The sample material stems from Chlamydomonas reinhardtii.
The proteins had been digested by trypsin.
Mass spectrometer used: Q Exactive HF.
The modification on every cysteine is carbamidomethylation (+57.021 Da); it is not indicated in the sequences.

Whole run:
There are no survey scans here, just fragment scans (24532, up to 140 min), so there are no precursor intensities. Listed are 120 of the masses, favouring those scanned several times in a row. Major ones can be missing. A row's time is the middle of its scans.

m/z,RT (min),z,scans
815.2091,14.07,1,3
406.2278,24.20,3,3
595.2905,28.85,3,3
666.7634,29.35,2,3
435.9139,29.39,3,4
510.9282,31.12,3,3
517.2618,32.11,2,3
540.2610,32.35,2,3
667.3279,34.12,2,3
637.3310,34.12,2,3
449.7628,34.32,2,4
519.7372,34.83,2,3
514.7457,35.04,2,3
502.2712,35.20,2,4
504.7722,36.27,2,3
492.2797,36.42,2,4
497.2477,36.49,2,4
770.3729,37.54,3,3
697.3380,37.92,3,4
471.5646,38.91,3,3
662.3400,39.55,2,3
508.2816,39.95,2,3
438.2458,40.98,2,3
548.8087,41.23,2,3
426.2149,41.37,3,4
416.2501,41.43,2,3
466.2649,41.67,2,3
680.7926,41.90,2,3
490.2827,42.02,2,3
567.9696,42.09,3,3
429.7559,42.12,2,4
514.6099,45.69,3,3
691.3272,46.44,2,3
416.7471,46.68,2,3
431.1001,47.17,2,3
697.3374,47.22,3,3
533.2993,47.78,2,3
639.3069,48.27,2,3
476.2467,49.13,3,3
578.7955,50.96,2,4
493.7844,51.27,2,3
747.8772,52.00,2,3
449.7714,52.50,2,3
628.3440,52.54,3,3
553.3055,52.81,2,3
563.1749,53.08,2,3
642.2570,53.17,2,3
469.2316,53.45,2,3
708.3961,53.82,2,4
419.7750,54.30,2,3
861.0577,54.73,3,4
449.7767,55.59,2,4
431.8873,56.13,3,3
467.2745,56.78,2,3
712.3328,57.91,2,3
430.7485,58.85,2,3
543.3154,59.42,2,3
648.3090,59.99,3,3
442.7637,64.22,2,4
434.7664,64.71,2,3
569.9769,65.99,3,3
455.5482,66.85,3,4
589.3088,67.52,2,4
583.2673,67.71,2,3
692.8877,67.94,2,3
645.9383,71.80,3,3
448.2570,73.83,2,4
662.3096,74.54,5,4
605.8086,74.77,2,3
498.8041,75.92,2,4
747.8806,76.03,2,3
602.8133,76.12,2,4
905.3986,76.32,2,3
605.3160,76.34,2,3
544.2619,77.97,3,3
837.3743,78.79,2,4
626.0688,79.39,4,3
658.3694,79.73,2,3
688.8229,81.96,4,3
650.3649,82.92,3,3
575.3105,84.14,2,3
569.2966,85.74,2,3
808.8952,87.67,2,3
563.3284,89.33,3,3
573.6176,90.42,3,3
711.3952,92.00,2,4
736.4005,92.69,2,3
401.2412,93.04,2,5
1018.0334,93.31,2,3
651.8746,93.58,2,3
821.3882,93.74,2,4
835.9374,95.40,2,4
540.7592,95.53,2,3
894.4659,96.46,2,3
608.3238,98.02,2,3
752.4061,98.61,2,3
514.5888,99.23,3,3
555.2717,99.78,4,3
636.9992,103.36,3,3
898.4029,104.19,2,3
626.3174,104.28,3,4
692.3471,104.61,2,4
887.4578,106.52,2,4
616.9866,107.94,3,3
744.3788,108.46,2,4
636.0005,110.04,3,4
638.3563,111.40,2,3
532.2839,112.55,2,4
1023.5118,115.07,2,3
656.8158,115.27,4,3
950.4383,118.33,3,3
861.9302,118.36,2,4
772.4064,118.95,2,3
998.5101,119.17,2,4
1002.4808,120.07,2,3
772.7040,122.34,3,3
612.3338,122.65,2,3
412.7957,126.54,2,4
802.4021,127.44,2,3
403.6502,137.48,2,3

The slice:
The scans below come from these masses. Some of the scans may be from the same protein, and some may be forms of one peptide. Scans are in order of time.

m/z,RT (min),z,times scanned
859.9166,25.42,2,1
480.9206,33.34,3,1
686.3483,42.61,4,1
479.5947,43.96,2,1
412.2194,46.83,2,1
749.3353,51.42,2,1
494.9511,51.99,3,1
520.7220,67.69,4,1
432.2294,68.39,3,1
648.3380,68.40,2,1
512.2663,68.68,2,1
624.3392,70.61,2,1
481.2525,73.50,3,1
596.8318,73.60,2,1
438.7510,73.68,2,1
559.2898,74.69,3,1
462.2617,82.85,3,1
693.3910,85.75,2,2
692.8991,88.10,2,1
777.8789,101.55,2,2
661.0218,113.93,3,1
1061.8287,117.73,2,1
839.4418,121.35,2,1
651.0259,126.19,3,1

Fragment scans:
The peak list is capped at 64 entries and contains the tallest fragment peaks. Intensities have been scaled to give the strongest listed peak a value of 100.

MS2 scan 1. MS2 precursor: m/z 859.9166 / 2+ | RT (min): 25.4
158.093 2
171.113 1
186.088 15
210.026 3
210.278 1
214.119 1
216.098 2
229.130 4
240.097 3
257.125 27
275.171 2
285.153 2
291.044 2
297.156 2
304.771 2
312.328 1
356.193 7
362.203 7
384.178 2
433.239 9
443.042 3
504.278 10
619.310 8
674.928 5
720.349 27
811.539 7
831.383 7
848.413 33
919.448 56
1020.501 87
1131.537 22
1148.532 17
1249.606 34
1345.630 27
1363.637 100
Annotated peaks: y3 (275.171) | y4 (362.203) | y5 (433.239) | y6 (504.278) | y7 (619.310) | y8 (720.349) | y9 (848.413) | y10 (919.448) | y11 (1020.501) | y13 (1249.606) | y14 (1363.637) | b2 (186.088) | b3 (257.125) | b4 (356.193) | y9-NH3 (831.383) | y12-NH3 (1131.537) | y14-H2O (1345.630) | b3-NH3 (240.097) | a2 (158.093) | a3 (229.130) | internal AV (171.113) | internal VN (214.119) | internal NT (216.098)
Leading candidate: NAAVNTQTAQTDAASGAK
Certainty: very strong, 99%
Protein: Ysc84 actin-binding domain-containing protein (CHLRE_03g156250v5, A0A2K3DW14)

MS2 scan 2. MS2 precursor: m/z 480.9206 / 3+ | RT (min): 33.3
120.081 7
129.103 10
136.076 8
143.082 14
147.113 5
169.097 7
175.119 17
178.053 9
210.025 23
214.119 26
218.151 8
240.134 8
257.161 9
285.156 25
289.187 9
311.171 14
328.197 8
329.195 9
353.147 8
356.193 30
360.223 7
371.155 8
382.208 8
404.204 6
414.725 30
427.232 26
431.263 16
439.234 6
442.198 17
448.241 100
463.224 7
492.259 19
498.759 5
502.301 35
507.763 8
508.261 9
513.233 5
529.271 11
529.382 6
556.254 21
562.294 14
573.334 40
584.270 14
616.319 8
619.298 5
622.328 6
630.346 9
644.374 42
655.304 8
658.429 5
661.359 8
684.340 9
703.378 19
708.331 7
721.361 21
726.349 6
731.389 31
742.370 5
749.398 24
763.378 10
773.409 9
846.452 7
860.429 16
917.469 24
Annotated peaks: y1 (147.113) | y2 (218.151) | y3 (289.187) | y4 (360.223) | y5 (431.263) | y6 (502.301) | y7 (573.334) | y8 (644.374) | y9 (773.409) | y11 (917.469) | y12²⁺ (507.763) | b2 (143.082) | b3 (214.119) | b4 (285.156) | b5 (356.193) | b6 (427.232) | y1-H2O (129.103) | y12-H2O²⁺ (498.759) | a4 (257.161) | a5 (328.197) | internal AAP (240.134) | internal AAAP (311.171) | internal PGSE (371.155) | internal PGSEAA (513.233) | y12²⁺+i (508.261)
Leading candidate: AAAAAAPGSEAAAAAAAK
Certainty: very strong, 99%
Protein: Mitochondrial proton/calcium exchanger protein (CHLRE_15g639150v5, A0A2K3CWS2)

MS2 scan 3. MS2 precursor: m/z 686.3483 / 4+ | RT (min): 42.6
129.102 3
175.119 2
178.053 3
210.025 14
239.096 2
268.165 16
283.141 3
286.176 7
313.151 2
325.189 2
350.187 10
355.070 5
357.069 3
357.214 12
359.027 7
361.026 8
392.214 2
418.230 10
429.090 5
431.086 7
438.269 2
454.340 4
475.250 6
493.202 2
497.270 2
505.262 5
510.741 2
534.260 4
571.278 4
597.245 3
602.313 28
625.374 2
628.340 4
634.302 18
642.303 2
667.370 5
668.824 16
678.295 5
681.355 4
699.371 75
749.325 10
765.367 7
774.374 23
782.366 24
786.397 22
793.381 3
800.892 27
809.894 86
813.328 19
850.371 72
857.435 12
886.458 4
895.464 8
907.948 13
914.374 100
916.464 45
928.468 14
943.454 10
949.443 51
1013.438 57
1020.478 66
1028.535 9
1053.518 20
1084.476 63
Annotated peaks: y4 (418.230) | y5 (505.262) | y6 (602.313) | y7 (699.371) | y7²⁺ (350.187) | y8 (786.397) | y9 (857.435) | y10 (928.468) | b8 (886.458) | b12²⁺ (668.824) | b14²⁺ (774.374) | b15²⁺ (809.894) | b17²⁺ (907.948) | y1-H2O (129.102) | y7-H2O (681.355) | b5-H2O (497.270) | b10-H2O (1053.518) | b14-H2O²⁺ (765.367) | b15-H2O²⁺ (800.892) | internal APV (268.165) | internal PNA (283.141)
Leading candidate: EASKVLEEQGHQPNAPVAASPPSPSSK
Certainty: strong, 90%
Protein: Mitochondrial proton/calcium exchanger protein (CHLRE_15g639150v5, A0A2K3CWS2)

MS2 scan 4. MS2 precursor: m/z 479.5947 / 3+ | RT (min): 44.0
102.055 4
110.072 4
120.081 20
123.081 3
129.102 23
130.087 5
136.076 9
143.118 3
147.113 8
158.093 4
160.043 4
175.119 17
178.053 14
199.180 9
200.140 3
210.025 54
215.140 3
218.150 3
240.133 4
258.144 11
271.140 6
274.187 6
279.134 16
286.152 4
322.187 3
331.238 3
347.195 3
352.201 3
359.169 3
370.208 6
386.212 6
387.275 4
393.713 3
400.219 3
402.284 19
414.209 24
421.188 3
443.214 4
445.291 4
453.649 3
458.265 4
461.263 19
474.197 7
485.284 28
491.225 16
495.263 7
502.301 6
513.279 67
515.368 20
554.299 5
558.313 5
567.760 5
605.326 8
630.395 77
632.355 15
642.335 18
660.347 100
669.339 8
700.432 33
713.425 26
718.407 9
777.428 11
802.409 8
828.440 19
Annotated peaks: y1 (147.113) | y3 (402.284) | y4 (515.368) | y5 (630.395) | y6 (777.428) | b2 (286.152) | b3 (414.209) | b4 (513.279) | b5 (660.347) | y1-H2O (129.102) | y1-NH3 (130.087) | b5-H2O (642.335) | a1 (102.055) | a3 (386.212) | a4 (485.284) | a5 (632.355) | precursor-CH4SO³⁺ (458.265) | Imm-F (120.081)
Leading candidate: ERQVFM(+15.99)DLVRK
Certainty: very strong, 99%
Protein: Mitochondrial proton/calcium exchanger protein (CHLRE_15g639150v5, A0A2K3CWS2)

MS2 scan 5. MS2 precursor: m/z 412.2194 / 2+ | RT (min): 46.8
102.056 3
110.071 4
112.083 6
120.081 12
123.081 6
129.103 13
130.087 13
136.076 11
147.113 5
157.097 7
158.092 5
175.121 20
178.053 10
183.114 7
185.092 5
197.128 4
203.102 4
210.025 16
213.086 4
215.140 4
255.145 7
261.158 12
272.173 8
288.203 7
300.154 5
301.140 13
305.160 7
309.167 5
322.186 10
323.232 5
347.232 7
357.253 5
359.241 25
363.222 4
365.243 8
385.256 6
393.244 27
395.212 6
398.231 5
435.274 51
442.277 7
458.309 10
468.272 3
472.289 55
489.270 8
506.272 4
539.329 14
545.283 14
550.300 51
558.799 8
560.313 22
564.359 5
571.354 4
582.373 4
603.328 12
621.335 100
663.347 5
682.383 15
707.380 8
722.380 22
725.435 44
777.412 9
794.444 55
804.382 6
Annotated peaks: y1 (175.121) | y2 (322.186) | y3 (435.274) | y4 (550.300) | y5 (621.335) | y6 (722.380) | b2 (203.102) | y1-NH3 (158.092) | y2-NH3 (305.160) | y5-H2O (603.328) | b2-H2O (185.092) | internal ADL (300.154) | Imm-F (120.081)
Leading candidate: TTADLFR
Certainty: very strong, 99%
Protein: Mitochondrial proton/calcium exchanger protein (CHLRE_15g639150v5, A0A2K3CWS2)

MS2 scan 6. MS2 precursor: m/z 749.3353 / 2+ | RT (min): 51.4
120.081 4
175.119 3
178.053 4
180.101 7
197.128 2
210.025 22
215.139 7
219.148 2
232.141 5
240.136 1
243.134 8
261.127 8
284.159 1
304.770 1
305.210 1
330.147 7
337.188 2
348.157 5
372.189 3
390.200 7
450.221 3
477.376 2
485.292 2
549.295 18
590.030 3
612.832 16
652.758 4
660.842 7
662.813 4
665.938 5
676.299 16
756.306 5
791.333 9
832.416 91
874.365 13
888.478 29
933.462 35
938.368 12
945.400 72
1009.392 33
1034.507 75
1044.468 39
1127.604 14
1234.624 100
Annotated peaks: y1 (175.119) | y2 (232.141) | y6 (676.299) | y7 (791.333) | y8 (938.368) | y9 (1009.392) | b2 (243.134) | b3 (390.200) | y3-NH3 (330.147) | y8-CH4SO (874.365) | y9-CH4SO (945.400) | y10-CH4SO (1044.468) | b3-H2O (372.189) | a2 (215.139) | Imm-F (120.081)
Leading candidate: ELFVAM(+15.99)DTNNDGR
Certainty: very strong, 99%
Protein: Calcium-dependent protein kinase (CHLRE_13g571700v5, A8HSJ3)
Probable co-eluting peptide: IM(+15.99)SLTTPADVSSTR (2+), giving b2 (261.127) | b3 (348.157) | y5 (549.295) | y8 (832.416) | y9 (933.462) | y10 (1034.507) | y12 (1234.624)

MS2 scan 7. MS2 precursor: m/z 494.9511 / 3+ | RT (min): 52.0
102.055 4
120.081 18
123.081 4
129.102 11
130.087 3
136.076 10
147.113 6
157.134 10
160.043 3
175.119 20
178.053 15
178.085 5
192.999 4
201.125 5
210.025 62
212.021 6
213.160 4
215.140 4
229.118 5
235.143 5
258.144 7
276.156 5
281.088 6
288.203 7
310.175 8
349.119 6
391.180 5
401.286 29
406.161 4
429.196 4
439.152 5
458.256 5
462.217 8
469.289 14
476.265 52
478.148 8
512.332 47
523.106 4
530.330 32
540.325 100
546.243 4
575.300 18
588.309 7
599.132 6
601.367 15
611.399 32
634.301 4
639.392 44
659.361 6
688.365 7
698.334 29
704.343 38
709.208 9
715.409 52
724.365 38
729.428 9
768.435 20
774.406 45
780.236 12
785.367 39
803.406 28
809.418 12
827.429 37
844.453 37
Annotated peaks: y1 (175.119) | y2 (288.203) | y3 (401.286) | y4 (530.330) | y5 (601.367) | y6 (715.409) | y7 (844.453) | b5 (469.289) | b6 (540.325) | b7 (639.392) | b8 (768.435) | y7-NH3 (827.429) | a6 (512.332) | a7 (611.399) | Imm-E (102.055)
Leading candidate: IRAGAAVENAEIIR
Certainty: very strong, 99%
Protein: Mitochondrial proton/calcium exchanger protein (CHLRE_15g639150v5, A0A2K3CWS2)

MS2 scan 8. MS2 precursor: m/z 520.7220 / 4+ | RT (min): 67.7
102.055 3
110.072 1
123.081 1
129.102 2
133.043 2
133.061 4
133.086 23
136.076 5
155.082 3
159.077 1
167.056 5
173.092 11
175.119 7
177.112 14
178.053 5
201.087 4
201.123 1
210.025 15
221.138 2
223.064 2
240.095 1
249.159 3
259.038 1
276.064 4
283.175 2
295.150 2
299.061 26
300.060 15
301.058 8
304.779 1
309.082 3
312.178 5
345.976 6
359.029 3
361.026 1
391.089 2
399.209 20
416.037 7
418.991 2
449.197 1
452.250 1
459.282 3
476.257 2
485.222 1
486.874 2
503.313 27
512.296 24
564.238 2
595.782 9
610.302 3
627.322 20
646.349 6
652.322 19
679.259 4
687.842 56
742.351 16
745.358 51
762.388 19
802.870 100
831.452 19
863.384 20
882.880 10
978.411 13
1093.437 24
Annotated peaks: y1 (175.119) | y2 (312.178) | y3 (399.209) | y4 (512.296) | y5 (627.322) | y6 (742.351) | y9²⁺ (595.782) | y10²⁺ (652.322) | y11²⁺ (687.842) | y12²⁺ (745.358) | y13²⁺ (802.870) | y14²⁺ (882.880) | b2 (201.087) | y2-NH3 (295.150) | y5-NH3 (610.302) | a2 (173.092) | internal LS (201.123) | internal DC (276.064) | internal REYD (564.238) | Imm-E (102.055) | Imm-H (110.072) | Imm-C(cam) (133.043) | Imm-Y (136.076)
Leading candidate: AEDCDDAIREYDDLSHR
Certainty: very strong, 99%
Protein: Mitochondrial proton/calcium exchanger protein (CHLRE_15g639150v5, A0A2K3CWS2)

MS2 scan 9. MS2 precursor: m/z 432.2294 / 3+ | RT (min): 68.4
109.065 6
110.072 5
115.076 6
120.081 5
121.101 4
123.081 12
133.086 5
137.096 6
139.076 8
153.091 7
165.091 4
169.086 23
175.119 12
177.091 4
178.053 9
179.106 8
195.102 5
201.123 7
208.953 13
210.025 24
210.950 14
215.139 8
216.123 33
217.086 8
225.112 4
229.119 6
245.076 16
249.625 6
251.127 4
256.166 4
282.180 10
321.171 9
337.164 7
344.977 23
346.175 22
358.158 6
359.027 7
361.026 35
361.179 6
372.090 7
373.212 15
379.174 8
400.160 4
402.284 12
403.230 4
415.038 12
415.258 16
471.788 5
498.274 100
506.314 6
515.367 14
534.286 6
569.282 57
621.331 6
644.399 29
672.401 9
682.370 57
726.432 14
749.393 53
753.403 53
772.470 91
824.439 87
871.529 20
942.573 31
Annotated peaks: y1 (175.119) | y3 (361.179) | y4²⁺ (249.625) | y5 (569.282) | y6 (682.370) | y7 (753.403) | y8 (824.439) | b2 (229.119) | b3 (358.158) | a2 (201.123) | internal LAA (256.166) | Imm-H (110.072)
Leading candidate: IDELAALAHEGR
Certainty: very strong, 99%
Protein: Mitochondrial proton/calcium exchanger protein (CHLRE_15g639150v5, A0A2K3CWS2)
Probable co-eluting peptide: GSPLAVGAEIVRK (3+), giving y3 (402.284) | y4 (515.367) | y7 (772.470) | y9 (942.573)

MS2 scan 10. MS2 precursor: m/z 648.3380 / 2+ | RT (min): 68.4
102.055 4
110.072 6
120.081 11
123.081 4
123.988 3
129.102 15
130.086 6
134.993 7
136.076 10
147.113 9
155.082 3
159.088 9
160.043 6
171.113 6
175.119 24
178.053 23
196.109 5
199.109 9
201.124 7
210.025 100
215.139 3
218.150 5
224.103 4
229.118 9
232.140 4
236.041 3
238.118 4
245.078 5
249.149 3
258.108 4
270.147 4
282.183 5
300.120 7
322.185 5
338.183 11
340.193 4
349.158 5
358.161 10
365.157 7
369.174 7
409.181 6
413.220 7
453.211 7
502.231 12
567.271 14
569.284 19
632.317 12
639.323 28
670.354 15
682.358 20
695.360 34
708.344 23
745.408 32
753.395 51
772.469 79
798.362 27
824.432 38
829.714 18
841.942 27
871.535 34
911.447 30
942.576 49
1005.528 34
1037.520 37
Annotated peaks: y1 (175.119) | y2 (232.140) | y5 (569.284) | y6 (682.358) | y7 (753.395) | y8 (824.432) | b2 (229.118) | b3 (358.161) | a2 (201.124) | precursor-NH3²⁺ (639.323) | internal LAH (322.185) | Imm-E (102.055) | Imm-H (110.072)
Leading candidate: IDELAALAHEGR via the M+1 peak
Certainty: strong, 90%
Protein: Mitochondrial proton/calcium exchanger protein (CHLRE_15g639150v5, A0A2K3CWS2)

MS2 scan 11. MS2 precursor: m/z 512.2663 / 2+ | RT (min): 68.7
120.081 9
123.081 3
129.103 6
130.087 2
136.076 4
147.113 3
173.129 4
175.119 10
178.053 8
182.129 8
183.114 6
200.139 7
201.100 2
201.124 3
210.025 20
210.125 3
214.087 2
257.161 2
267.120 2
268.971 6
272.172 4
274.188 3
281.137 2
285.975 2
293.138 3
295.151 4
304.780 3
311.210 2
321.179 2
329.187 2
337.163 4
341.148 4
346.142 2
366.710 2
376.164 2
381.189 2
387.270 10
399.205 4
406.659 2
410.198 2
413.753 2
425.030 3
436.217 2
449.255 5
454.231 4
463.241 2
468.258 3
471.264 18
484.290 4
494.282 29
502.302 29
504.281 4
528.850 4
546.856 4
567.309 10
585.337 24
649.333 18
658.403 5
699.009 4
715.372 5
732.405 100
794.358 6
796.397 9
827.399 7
Annotated peaks: y1 (175.119) | y2 (274.188) | y3 (387.270) | y4 (502.302) | y5 (649.333) | y6 (796.397) | y2-NH3 (257.161) | y4-H2O (484.290) | y5-CH4SO (585.337) | y6-CH4SO (732.405) | b2-H2O (210.125) | a2 (200.139) | Imm-F (120.081)
Leading candidate: QVFM(+15.99)DLVR
Certainty: very strong, 99%
Protein: Mitochondrial proton/calcium exchanger protein (CHLRE_15g639150v5, A0A2K3CWS2)

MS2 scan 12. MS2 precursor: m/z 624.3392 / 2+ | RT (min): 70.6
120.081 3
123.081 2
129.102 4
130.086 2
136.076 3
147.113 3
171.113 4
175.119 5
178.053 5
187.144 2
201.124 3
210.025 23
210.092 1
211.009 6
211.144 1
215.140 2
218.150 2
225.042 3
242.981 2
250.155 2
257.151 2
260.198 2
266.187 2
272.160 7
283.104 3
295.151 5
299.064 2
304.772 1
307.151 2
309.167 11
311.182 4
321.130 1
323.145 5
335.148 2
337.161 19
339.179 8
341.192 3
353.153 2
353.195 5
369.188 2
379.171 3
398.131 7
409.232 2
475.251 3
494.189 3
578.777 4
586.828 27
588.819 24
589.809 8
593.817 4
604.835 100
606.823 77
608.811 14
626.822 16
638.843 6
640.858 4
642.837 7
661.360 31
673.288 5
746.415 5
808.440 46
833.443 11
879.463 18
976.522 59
Annotated peaks: y1 (175.119) | y6 (661.360) | y7 (808.440) | y8 (879.463) | y9 (976.522) | y11²⁺ (588.819) | b2 (171.113) | b3 (272.160) | Imm-F (120.081)
Leading candidate: AVTPAFSTANLR
Certainty: very strong, 98%
Protein: Cytochrome P450 (CHLRE_07g356250v5, A0A2K3DLQ0)

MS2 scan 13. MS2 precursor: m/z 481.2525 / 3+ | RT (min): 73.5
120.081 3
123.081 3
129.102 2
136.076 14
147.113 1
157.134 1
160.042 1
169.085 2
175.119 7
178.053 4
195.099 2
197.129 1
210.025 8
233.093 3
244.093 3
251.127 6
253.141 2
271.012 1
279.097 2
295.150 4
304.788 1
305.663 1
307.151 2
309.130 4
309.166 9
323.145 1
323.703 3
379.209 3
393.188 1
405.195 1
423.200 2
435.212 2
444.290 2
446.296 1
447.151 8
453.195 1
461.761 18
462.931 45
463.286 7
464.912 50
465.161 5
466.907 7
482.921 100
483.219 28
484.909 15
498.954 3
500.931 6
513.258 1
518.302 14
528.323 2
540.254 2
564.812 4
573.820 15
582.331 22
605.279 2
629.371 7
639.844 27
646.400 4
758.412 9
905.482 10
Annotated peaks: y1 (175.119) | y5 (646.400) | y5²⁺ (323.703) | y7²⁺ (461.761) | y8²⁺ (518.302) | y9²⁺ (582.331) | y10²⁺ (639.844) | b2 (279.097) | y4-NH3 (528.323) | y5-NH3 (629.371) | y6-NH3 (758.412) | y7-NH3 (905.482) | y9-NH3²⁺ (573.820) | Imm-F (120.081) | Imm-Y (136.076)
Leading candidate: YDQLFETTLRR
Certainty: very strong, 99%
Protein: MICOS complex subunit MIC10 (CHLRE_12g515150v5, A8JHD6)

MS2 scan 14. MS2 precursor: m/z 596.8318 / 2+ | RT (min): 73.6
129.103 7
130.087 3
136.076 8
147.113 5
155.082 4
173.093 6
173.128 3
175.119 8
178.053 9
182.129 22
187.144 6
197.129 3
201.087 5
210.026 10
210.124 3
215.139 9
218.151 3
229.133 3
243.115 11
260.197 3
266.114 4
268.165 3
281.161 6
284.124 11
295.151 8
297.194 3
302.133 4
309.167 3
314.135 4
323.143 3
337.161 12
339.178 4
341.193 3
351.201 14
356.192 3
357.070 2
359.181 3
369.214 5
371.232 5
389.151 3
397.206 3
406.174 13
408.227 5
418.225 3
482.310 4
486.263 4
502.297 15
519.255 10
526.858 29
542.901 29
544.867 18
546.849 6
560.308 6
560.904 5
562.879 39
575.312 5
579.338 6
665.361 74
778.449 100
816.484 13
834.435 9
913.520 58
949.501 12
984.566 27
Annotated peaks: y1 (147.113) | y2 (260.197) | y4 (502.297) | y5 (665.361) | y6 (778.449) | b2 (201.087) | b3 (302.133) | y1-H2O (129.103) | y1-NH3 (130.087) | y3-NH3 (371.232) | b3-H2O (284.124) | b4-H2O (397.206) | a2 (173.093) | internal NQL (356.192) | internal YNQ (406.174) | internal LYNQ (519.255) | Imm-Y (136.076)
Leading candidate: EATLLYNQLK
Certainty: very strong, 99%
Protein: Ysc84 actin-binding domain-containing protein (CHLRE_03g156250v5, A0A2K3DW14)

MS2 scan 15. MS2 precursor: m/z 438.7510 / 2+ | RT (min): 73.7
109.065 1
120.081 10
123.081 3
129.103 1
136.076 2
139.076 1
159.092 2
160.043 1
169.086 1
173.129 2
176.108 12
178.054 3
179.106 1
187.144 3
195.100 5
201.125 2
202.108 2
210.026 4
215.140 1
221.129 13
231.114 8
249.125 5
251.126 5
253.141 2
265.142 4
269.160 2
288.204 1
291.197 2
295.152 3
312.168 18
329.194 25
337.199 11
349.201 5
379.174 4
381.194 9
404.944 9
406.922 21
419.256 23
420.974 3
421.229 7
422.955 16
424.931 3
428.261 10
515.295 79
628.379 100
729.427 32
Annotated peaks: y3 (329.194) | y4 (428.261) | y5 (515.295) | y6 (628.379) | y7 (729.427) | b2 (249.125) | y3-NH3 (312.168) | b2-H2O (231.114) | a2 (221.129) | internal LS-CO (173.129) | internal TL-CO (187.144) | internal LS (201.125) | internal TL (215.140) | Imm-F (120.081)
Leading candidate: FTLSVPGR
Certainty: very strong, 99%
Protein: Mitochondrial proton/calcium exchanger protein (CHLRE_15g639150v5, A0A2K3CWS2)

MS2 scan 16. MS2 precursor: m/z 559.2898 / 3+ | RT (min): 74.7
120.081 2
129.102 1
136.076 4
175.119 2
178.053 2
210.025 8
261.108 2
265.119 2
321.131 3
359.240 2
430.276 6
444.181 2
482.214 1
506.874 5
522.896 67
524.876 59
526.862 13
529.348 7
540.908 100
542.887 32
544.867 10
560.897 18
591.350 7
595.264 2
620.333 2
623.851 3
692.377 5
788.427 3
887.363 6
Annotated peaks: y1 (175.119) | y3 (359.240) | y4 (430.276) | y5 (529.348) | y11²⁺ (623.851) | y12²⁺ (692.377) | b7 (887.363) | b7²⁺ (444.181) | a2 (265.119) | Imm-F (120.081) | Imm-Y (136.076)
Leading candidate: YEHERGDLFVALAR
Certainty: strong, 90%
Protein: Uncharacterized protein (CHLRE_07g338050v5, A8JCE9)

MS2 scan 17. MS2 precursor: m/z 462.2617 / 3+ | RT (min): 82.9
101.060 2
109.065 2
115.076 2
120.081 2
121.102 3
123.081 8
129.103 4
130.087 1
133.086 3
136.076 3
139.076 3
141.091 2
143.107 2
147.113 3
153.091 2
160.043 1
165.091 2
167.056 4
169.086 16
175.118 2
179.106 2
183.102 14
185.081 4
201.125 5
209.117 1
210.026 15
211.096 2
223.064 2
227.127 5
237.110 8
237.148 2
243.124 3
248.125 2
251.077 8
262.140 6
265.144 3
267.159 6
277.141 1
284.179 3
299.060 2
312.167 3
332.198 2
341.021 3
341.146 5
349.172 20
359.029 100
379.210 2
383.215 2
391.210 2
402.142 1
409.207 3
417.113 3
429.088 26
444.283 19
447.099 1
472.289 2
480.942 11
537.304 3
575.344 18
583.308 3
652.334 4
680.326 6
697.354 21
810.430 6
Annotated peaks: y1 (147.113) | y2 (262.140) | y3 (349.172) | y5 (575.344) | b5 (583.308) | b6 (697.354) | b7 (810.430) | y1-H2O (129.103) | y1-NH3 (130.087) | b6-NH3 (680.326) | a2 (201.125) | internal PEN (341.146)
Leading candidate: DLKPENILLSDK
Certainty: very strong, 99%
Protein: Calcium-dependent protein kinase (CHLRE_13g571700v5, A8HSJ3)

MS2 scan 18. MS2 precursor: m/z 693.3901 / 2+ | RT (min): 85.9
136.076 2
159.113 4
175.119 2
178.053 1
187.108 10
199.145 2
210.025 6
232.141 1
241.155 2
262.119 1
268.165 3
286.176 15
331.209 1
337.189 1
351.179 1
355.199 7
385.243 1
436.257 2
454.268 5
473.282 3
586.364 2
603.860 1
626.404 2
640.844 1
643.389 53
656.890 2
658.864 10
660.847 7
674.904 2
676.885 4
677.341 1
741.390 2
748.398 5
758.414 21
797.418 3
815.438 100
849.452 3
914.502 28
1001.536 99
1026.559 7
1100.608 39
Annotated peaks: y1 (175.119) | y2 (232.141) | y3 (331.209) | y5 (473.282) | y6 (586.364) | y7 (643.389) | y8 (758.414) | y9 (815.438) | y10 (914.502) | y11 (1001.536) | y12 (1100.608) | b2 (187.108) | b3 (286.176) | b4 (385.243) | y8-NH3 (741.390) | b3-H2O (268.165) | b5-H2O (454.268) | a2 (159.113) | internal VV (199.145)
Leading candidate: SVVVSVGN(+0.98)GLAAVGR
Certainty: very strong, 99%
Protein: Mitochondrial proton/calcium exchanger protein (CHLRE_15g639150v5, A0A2K3CWS2)

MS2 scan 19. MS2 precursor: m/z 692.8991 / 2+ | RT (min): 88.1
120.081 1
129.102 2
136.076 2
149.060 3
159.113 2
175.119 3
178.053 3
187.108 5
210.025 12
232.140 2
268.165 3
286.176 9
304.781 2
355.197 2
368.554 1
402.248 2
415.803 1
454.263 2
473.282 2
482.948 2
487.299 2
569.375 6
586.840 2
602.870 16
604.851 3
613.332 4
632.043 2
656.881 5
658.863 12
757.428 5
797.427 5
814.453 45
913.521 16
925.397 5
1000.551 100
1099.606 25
Relative to scan 18, the neutral mass is about 0.98 Da lighter. The peaks in common include that scan's b2, b3, y1, y2 and y5. Shifted by that mass: that scan's y8 to 757.428, y9 to 814.453, y10 to 913.521, y11 to 1000.551.
Annotated peaks: y1 (175.119) | y2 (232.140) | y4 (402.248) | y5 (473.282) | y8 (757.428) | y9 (814.453) | y10 (913.521) | y11 (1000.551) | b2 (187.108) | b3 (286.176) | y9-NH3 (797.427) | b3-H2O (268.165) | b5-H2O (454.263) | a2 (159.113)
Leading candidate: SVVVSVGNGLAAVGR
Certainty: very strong, 99%
Protein: Mitochondrial proton/calcium exchanger protein (CHLRE_15g639150v5, A0A2K3CWS2)

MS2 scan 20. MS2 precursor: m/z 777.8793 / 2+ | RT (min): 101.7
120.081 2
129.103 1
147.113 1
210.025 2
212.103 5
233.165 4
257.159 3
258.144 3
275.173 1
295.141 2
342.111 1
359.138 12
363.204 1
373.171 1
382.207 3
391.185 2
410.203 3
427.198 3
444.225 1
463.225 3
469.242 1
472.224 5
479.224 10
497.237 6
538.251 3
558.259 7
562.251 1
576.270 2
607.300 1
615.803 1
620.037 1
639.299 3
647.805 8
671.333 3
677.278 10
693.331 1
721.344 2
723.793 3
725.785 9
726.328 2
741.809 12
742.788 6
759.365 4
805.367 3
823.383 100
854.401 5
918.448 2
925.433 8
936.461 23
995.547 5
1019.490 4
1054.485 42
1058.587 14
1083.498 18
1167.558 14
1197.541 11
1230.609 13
Annotated peaks: y1 (147.113) | y3 (391.185) | y4 (538.251) | y5 (639.299) | y6 (726.328) | y7 (823.383) | y8 (936.461) | y9 (1083.498) | y10 (1197.541) | y11²⁺ (647.805) | y12²⁺ (721.344) | y1-H2O (129.103) | y3-H2O (373.171) | y7-H2O (805.367) | y8-H2O (918.448) | y11-CH4SO²⁺ (615.803) | a2 (233.165) | internal PN (212.103) | internal PNM(+15.99) (359.138) | internal PNM(+15.99)L (472.224) | internal PSTFE (562.251) | internal PSTFED (677.278) | Imm-F (120.081)
Leading candidate: LFPNM(+15.99)LPSTFEDK
Certainty: very strong, 99%
Protein: Mitochondrial proton/calcium exchanger protein (CHLRE_15g639150v5, A0A2K3CWS2)

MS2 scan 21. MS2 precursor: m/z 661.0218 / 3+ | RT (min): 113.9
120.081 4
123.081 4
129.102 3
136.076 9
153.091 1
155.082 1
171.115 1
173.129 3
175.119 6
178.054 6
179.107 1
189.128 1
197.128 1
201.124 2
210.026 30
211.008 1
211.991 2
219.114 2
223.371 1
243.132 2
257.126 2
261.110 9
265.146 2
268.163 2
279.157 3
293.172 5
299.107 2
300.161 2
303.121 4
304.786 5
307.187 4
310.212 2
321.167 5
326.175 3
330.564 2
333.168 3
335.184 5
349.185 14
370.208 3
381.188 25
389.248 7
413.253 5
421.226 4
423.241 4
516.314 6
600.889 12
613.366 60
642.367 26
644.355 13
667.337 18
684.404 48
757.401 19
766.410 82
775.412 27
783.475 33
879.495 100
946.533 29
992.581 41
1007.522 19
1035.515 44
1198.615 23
Annotated peaks: y1 (175.119) | y4 (516.314) | y5 (613.366) | y5²⁺ (307.187) | y6 (684.404) | y7 (783.475) | y8 (946.533) | b7 (775.412) | b9 (1035.515) | y12-NH3²⁺ (667.337) | b7-H2O (757.401) | Imm-F (120.081) | Imm-Y (136.076)
Leading candidate: FRDLVGSPYYVAPEVLR
Certainty: strong, 90%
Protein: Calcium-dependent protein kinase (CrCDPK1, A8IHF4)
Probable co-eluting peptide: GAAGALLVYDITR (2+), giving b4 (257.126) | y3 (389.248) | y6 (766.410) | y7 (879.495) | y8 (992.581)

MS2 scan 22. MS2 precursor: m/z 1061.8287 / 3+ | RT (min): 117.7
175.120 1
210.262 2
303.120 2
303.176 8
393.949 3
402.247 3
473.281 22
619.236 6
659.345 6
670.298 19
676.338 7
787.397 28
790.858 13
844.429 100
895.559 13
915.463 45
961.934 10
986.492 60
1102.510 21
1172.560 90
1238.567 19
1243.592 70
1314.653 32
Annotated peaks: y1 (175.120) | y3 (303.176) | y4 (402.247) | y5 (473.281) | y7 (659.345) | y9 (787.397) | y10 (844.429) | y11 (915.463) | y12 (986.492) | y14 (1172.560) | y15 (1243.592) | y16 (1314.653) | b14 (1238.567)
Leading candidate: SGGGAAM(+15.99)AFSNTGLTTSAAGAAAAADAAGGAADAVGAR via the M+1 peak
Certainty: strong, 85%
Protein: Mitochondrial proton/calcium exchanger protein (CHLRE_15g639150v5, A0A2K3CWS2)

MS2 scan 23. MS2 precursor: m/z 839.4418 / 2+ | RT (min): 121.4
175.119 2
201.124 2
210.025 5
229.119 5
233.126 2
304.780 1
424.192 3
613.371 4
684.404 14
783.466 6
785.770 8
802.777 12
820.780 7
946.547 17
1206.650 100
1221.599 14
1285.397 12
Relative to scan 21, the neutral mass is about 303.17 Da lighter. Recurring here: scan 21's y1, y5, y6, y7 and y8.
Annotated peaks: y1 (175.119) | y5 (613.371) | y6 (684.404) | y7 (783.466) | y8 (946.547) | y10 (1206.650) | b2 (229.119) | a2 (201.124)
Leading candidate: DLVGSPYYVAPEVLR
Certainty: very strong, 99%
Protein: Calcium-dependent protein kinase (CrCDPK1, A8IHF4)

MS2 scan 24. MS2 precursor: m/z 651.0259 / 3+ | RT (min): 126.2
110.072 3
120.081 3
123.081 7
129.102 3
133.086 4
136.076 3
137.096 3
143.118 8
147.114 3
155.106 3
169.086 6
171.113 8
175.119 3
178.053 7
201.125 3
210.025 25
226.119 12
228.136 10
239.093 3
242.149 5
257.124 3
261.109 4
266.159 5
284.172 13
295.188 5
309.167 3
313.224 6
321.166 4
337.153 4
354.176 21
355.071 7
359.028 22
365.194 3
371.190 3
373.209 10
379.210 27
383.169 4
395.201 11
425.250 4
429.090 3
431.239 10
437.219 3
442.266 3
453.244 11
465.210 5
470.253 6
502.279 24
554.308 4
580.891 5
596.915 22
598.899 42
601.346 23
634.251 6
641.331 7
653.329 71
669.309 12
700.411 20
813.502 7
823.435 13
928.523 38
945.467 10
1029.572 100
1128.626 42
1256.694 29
Annotated peaks: y1 (147.114) | y2 (284.172) | y3 (431.239) | y4 (502.279) | y5 (601.346) | y6 (700.411) | y7 (813.502) | y8 (928.523) | y9 (1029.572) | y10 (1128.626) | y11 (1256.694) | b2 (171.113) | b3 (228.136) | b5 (470.253) | b8 (823.435) | y1-H2O (129.102) | y2-H2O (266.159) | a2 (143.118) | a5 (442.266) | internal VT (201.125) | internal PQ (226.119) | internal AGL (242.149) | internal QQ (257.124) | internal PQQ (354.176) | internal AGLE (371.190) | internal PQQV (453.244) | Imm-H (110.072) | Imm-F (120.081)
Leading candidate: VAGLEPQQVTDLVVAFHK
Certainty: very strong, 99%
Protein: Uncharacterized protein (CHLRE_07g338050v5, A8JCE9)

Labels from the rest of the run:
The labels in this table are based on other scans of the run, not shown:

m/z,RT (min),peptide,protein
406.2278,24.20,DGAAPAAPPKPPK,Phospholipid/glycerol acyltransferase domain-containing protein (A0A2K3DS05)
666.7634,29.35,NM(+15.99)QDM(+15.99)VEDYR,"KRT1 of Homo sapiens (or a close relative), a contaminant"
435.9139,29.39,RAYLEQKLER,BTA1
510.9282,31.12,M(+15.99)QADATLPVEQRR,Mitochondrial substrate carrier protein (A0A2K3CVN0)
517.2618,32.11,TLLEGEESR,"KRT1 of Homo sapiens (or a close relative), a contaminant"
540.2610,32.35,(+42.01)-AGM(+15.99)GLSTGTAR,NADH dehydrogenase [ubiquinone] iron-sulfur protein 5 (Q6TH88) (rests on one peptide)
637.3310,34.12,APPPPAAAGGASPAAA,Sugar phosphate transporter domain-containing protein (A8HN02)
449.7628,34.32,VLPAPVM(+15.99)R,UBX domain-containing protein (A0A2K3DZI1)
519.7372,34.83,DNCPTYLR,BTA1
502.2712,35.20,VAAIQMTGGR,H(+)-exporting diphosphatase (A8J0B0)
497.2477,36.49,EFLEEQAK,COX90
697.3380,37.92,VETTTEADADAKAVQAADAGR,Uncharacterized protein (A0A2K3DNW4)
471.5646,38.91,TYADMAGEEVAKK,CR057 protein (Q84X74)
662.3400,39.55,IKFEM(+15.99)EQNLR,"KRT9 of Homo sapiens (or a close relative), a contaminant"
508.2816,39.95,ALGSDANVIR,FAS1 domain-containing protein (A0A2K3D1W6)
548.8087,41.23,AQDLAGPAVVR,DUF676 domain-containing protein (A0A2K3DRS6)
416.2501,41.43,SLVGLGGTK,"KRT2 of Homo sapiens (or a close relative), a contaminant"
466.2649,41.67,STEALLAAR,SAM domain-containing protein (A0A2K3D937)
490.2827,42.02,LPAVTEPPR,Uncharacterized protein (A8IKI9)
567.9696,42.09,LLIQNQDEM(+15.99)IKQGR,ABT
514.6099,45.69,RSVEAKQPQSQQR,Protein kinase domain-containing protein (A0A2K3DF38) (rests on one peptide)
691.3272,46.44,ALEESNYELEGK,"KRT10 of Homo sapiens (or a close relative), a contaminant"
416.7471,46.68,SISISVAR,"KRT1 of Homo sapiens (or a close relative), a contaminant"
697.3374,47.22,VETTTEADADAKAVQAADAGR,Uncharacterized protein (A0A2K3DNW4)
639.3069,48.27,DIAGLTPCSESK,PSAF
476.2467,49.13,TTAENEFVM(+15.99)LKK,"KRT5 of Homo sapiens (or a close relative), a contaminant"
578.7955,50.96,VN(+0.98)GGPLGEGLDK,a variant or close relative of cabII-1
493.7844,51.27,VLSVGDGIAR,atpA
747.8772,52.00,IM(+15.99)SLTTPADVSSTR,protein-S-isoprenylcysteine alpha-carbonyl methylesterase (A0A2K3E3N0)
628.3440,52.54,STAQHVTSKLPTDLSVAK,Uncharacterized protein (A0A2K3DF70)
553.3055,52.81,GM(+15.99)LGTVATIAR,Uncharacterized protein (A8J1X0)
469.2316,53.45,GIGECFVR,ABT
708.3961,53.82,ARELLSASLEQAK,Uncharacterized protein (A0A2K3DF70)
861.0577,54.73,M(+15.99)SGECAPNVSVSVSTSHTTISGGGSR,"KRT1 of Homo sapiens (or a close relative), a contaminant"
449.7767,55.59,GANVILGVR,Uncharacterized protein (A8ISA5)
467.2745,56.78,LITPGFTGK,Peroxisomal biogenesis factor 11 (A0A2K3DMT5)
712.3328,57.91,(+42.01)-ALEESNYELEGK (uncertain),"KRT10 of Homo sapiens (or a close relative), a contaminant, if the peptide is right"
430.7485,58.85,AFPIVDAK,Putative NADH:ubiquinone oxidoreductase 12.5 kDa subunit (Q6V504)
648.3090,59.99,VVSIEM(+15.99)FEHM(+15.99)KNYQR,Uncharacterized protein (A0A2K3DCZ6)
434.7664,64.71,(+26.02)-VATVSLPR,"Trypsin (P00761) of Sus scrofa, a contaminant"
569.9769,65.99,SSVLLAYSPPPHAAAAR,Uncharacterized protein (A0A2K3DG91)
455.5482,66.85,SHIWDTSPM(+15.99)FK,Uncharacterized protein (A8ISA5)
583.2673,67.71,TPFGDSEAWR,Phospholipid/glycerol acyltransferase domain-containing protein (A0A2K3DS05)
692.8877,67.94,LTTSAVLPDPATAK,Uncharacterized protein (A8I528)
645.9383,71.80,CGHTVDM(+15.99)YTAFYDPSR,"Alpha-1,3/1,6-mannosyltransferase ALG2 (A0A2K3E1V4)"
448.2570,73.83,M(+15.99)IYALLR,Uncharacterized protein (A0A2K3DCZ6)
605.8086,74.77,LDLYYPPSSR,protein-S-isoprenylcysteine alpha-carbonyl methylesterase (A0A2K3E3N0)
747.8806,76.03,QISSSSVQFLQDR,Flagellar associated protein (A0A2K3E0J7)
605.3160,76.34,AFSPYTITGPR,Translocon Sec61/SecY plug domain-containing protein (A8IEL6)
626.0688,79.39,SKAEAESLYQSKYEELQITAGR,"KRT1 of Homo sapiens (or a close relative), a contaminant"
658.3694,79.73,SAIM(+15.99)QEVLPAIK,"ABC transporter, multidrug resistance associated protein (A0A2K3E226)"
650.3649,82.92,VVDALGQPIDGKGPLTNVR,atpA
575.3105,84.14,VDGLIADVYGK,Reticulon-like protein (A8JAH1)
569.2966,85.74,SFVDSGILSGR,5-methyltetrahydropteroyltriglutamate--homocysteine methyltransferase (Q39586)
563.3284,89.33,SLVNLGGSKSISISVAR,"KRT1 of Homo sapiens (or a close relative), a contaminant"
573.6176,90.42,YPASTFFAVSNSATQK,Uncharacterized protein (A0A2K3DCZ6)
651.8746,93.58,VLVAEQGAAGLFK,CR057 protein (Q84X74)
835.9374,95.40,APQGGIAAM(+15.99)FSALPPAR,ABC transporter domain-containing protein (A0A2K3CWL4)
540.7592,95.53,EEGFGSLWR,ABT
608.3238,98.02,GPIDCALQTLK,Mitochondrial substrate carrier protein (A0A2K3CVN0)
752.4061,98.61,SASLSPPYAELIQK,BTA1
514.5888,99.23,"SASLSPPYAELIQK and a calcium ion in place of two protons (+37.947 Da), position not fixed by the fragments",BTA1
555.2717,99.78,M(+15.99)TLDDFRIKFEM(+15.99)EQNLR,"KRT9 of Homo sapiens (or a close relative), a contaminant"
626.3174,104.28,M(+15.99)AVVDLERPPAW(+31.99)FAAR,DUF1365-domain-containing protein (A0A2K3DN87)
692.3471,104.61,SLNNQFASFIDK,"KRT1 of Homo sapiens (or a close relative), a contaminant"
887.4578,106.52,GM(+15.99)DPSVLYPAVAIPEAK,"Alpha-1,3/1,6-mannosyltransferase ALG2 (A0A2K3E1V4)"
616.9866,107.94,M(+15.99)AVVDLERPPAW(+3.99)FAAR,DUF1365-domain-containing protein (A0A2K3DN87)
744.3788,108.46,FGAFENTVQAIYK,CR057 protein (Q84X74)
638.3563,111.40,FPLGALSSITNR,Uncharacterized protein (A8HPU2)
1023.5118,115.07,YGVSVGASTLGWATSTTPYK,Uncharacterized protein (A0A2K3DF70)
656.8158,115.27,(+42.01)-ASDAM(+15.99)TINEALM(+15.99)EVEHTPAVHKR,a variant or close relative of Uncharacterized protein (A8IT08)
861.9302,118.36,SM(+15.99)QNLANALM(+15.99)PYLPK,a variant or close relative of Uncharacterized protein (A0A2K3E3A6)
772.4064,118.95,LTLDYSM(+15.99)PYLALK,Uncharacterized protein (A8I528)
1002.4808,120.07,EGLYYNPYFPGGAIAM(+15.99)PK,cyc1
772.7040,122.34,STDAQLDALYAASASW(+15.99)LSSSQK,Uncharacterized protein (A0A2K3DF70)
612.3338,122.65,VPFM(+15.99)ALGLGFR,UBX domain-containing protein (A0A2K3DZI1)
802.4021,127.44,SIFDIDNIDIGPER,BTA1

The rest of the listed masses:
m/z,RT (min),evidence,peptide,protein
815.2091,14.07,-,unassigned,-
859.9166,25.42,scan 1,NAAVNTQTAQTDAASGAK,Ysc84 actin-binding domain-containing protein (A0A2K3DW14)
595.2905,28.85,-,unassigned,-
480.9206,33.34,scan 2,AAAAAAPGSEAAAAAAAK,Mitochondrial proton/calcium exchanger protein (A0A2K3CWS2)
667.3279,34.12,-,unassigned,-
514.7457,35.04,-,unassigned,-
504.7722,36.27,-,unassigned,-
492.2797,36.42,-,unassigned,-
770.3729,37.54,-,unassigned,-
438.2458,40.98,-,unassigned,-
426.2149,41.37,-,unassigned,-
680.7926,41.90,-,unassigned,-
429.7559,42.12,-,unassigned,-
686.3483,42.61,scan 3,EASKVLEEQGHQPNAPVAASPPSPSSK,Mitochondrial proton/calcium exchanger protein (A0A2K3CWS2)
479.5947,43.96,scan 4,ERQVFM(+15.99)DLVRK,Mitochondrial proton/calcium exchanger protein (A0A2K3CWS2)
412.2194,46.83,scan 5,TTADLFR,Mitochondrial proton/calcium exchanger protein (A0A2K3CWS2)
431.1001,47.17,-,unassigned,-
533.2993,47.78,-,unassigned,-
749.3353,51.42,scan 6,ELFVAM(+15.99)DTNNDGR,Calcium-dependent protein kinase (A8HSJ3)
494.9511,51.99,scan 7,IRAGAAVENAEIIR,Mitochondrial proton/calcium exchanger protein (A0A2K3CWS2)
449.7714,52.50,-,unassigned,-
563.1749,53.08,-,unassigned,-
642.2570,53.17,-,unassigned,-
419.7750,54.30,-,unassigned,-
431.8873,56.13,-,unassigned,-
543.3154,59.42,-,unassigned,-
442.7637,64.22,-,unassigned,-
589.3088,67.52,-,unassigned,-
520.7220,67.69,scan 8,AEDCDDAIREYDDLSHR,Mitochondrial proton/calcium exchanger protein (A0A2K3CWS2)
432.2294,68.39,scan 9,IDELAALAHEGR,Mitochondrial proton/calcium exchanger protein (A0A2K3CWS2)
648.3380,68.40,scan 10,IDELAALAHEGR via the M+1 peak,Mitochondrial proton/calcium exchanger protein (A0A2K3CWS2)
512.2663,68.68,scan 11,QVFM(+15.99)DLVR,Mitochondrial proton/calcium exchanger protein (A0A2K3CWS2)
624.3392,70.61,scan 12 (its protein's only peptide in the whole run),AVTPAFSTANLR,Cytochrome P450 (A0A2K3DLQ0) (rests on one peptide)
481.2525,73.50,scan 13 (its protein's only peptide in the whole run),YDQLFETTLRR,MICOS complex subunit MIC10 (A8JHD6) (rests on one peptide)
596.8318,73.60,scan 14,EATLLYNQLK,Ysc84 actin-binding domain-containing protein (A0A2K3DW14)
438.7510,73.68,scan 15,FTLSVPGR,Mitochondrial proton/calcium exchanger protein (A0A2K3CWS2)
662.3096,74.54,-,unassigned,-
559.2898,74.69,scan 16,YEHERGDLFVALAR,Uncharacterized protein (A8JCE9)
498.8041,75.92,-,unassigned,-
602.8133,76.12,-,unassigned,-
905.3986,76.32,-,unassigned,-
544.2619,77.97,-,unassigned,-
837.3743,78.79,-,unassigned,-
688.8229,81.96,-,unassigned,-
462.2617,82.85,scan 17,DLKPENILLSDK,Calcium-dependent protein kinase (A8HSJ3)
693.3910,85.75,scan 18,SVVVSVGN(+0.98)GLAAVGR,Mitochondrial proton/calcium exchanger protein (A0A2K3CWS2)
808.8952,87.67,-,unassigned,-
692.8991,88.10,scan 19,SVVVSVGNGLAAVGR,Mitochondrial proton/calcium exchanger protein (A0A2K3CWS2)
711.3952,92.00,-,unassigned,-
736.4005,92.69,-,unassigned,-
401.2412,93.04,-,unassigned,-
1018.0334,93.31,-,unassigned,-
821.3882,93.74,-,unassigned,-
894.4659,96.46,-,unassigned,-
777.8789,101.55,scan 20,LFPNM(+15.99)LPSTFEDK,Mitochondrial proton/calcium exchanger protein (A0A2K3CWS2)
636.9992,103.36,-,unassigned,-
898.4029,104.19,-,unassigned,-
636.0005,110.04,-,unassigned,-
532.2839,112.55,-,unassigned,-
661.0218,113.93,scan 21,FRDLVGSPYYVAPEVLR,CrCDPK1
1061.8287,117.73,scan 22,SGGGAAM(+15.99)AFSNTGLTTSAAGAAAAADAAGGAADAVGAR via the M+1 peak,Mitochondrial proton/calcium exchanger protein (A0A2K3CWS2)
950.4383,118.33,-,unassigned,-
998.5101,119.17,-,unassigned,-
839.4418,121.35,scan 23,DLVGSPYYVAPEVLR,CrCDPK1
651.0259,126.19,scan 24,VAGLEPQQVTDLVVAFHK,Uncharacterized protein (A8JCE9)
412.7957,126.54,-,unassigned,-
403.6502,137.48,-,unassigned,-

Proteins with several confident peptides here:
- Scans 1 and 14: 2 peptides of Ysc84 actin-binding domain-containing protein (CHLRE_03g156250v5, A0A2K3DW14). These scans cover residues 133-150 and 201-210 of its 213 residues.
- Scans 2, 3, 4, 5, 7, 8, 9, 10, 11, 15, 18, 19, 20 and 22: 12 peptides of Mitochondrial proton/calcium exchanger protein (CHLRE_15g639150v5, A0A2K3CWS2). These scans cover residues 118-134, 153-175, 243-249, 272-284, 339-352, 655-672, 732-742, 755-792 and 867-905 of its 932 residues.
- Scans 6 and 17: 2 peptides of Calcium-dependent protein kinase (CHLRE_13g571700v5, A8HSJ3). These scans cover residues 190-201 and 374-386 of its 504 residues.
- Scans 16 and 24: 2 peptides of Uncharacterized protein (CHLRE_07g338050v5, A8JCE9). These scans cover residues 135-152 and 232-245 of its 366 residues.
- Scans 21 and 23: 2 peptides of Calcium-dependent protein kinase (CrCDPK1, A8IHF4). These scans cover residues 185-201 of its 484 residues.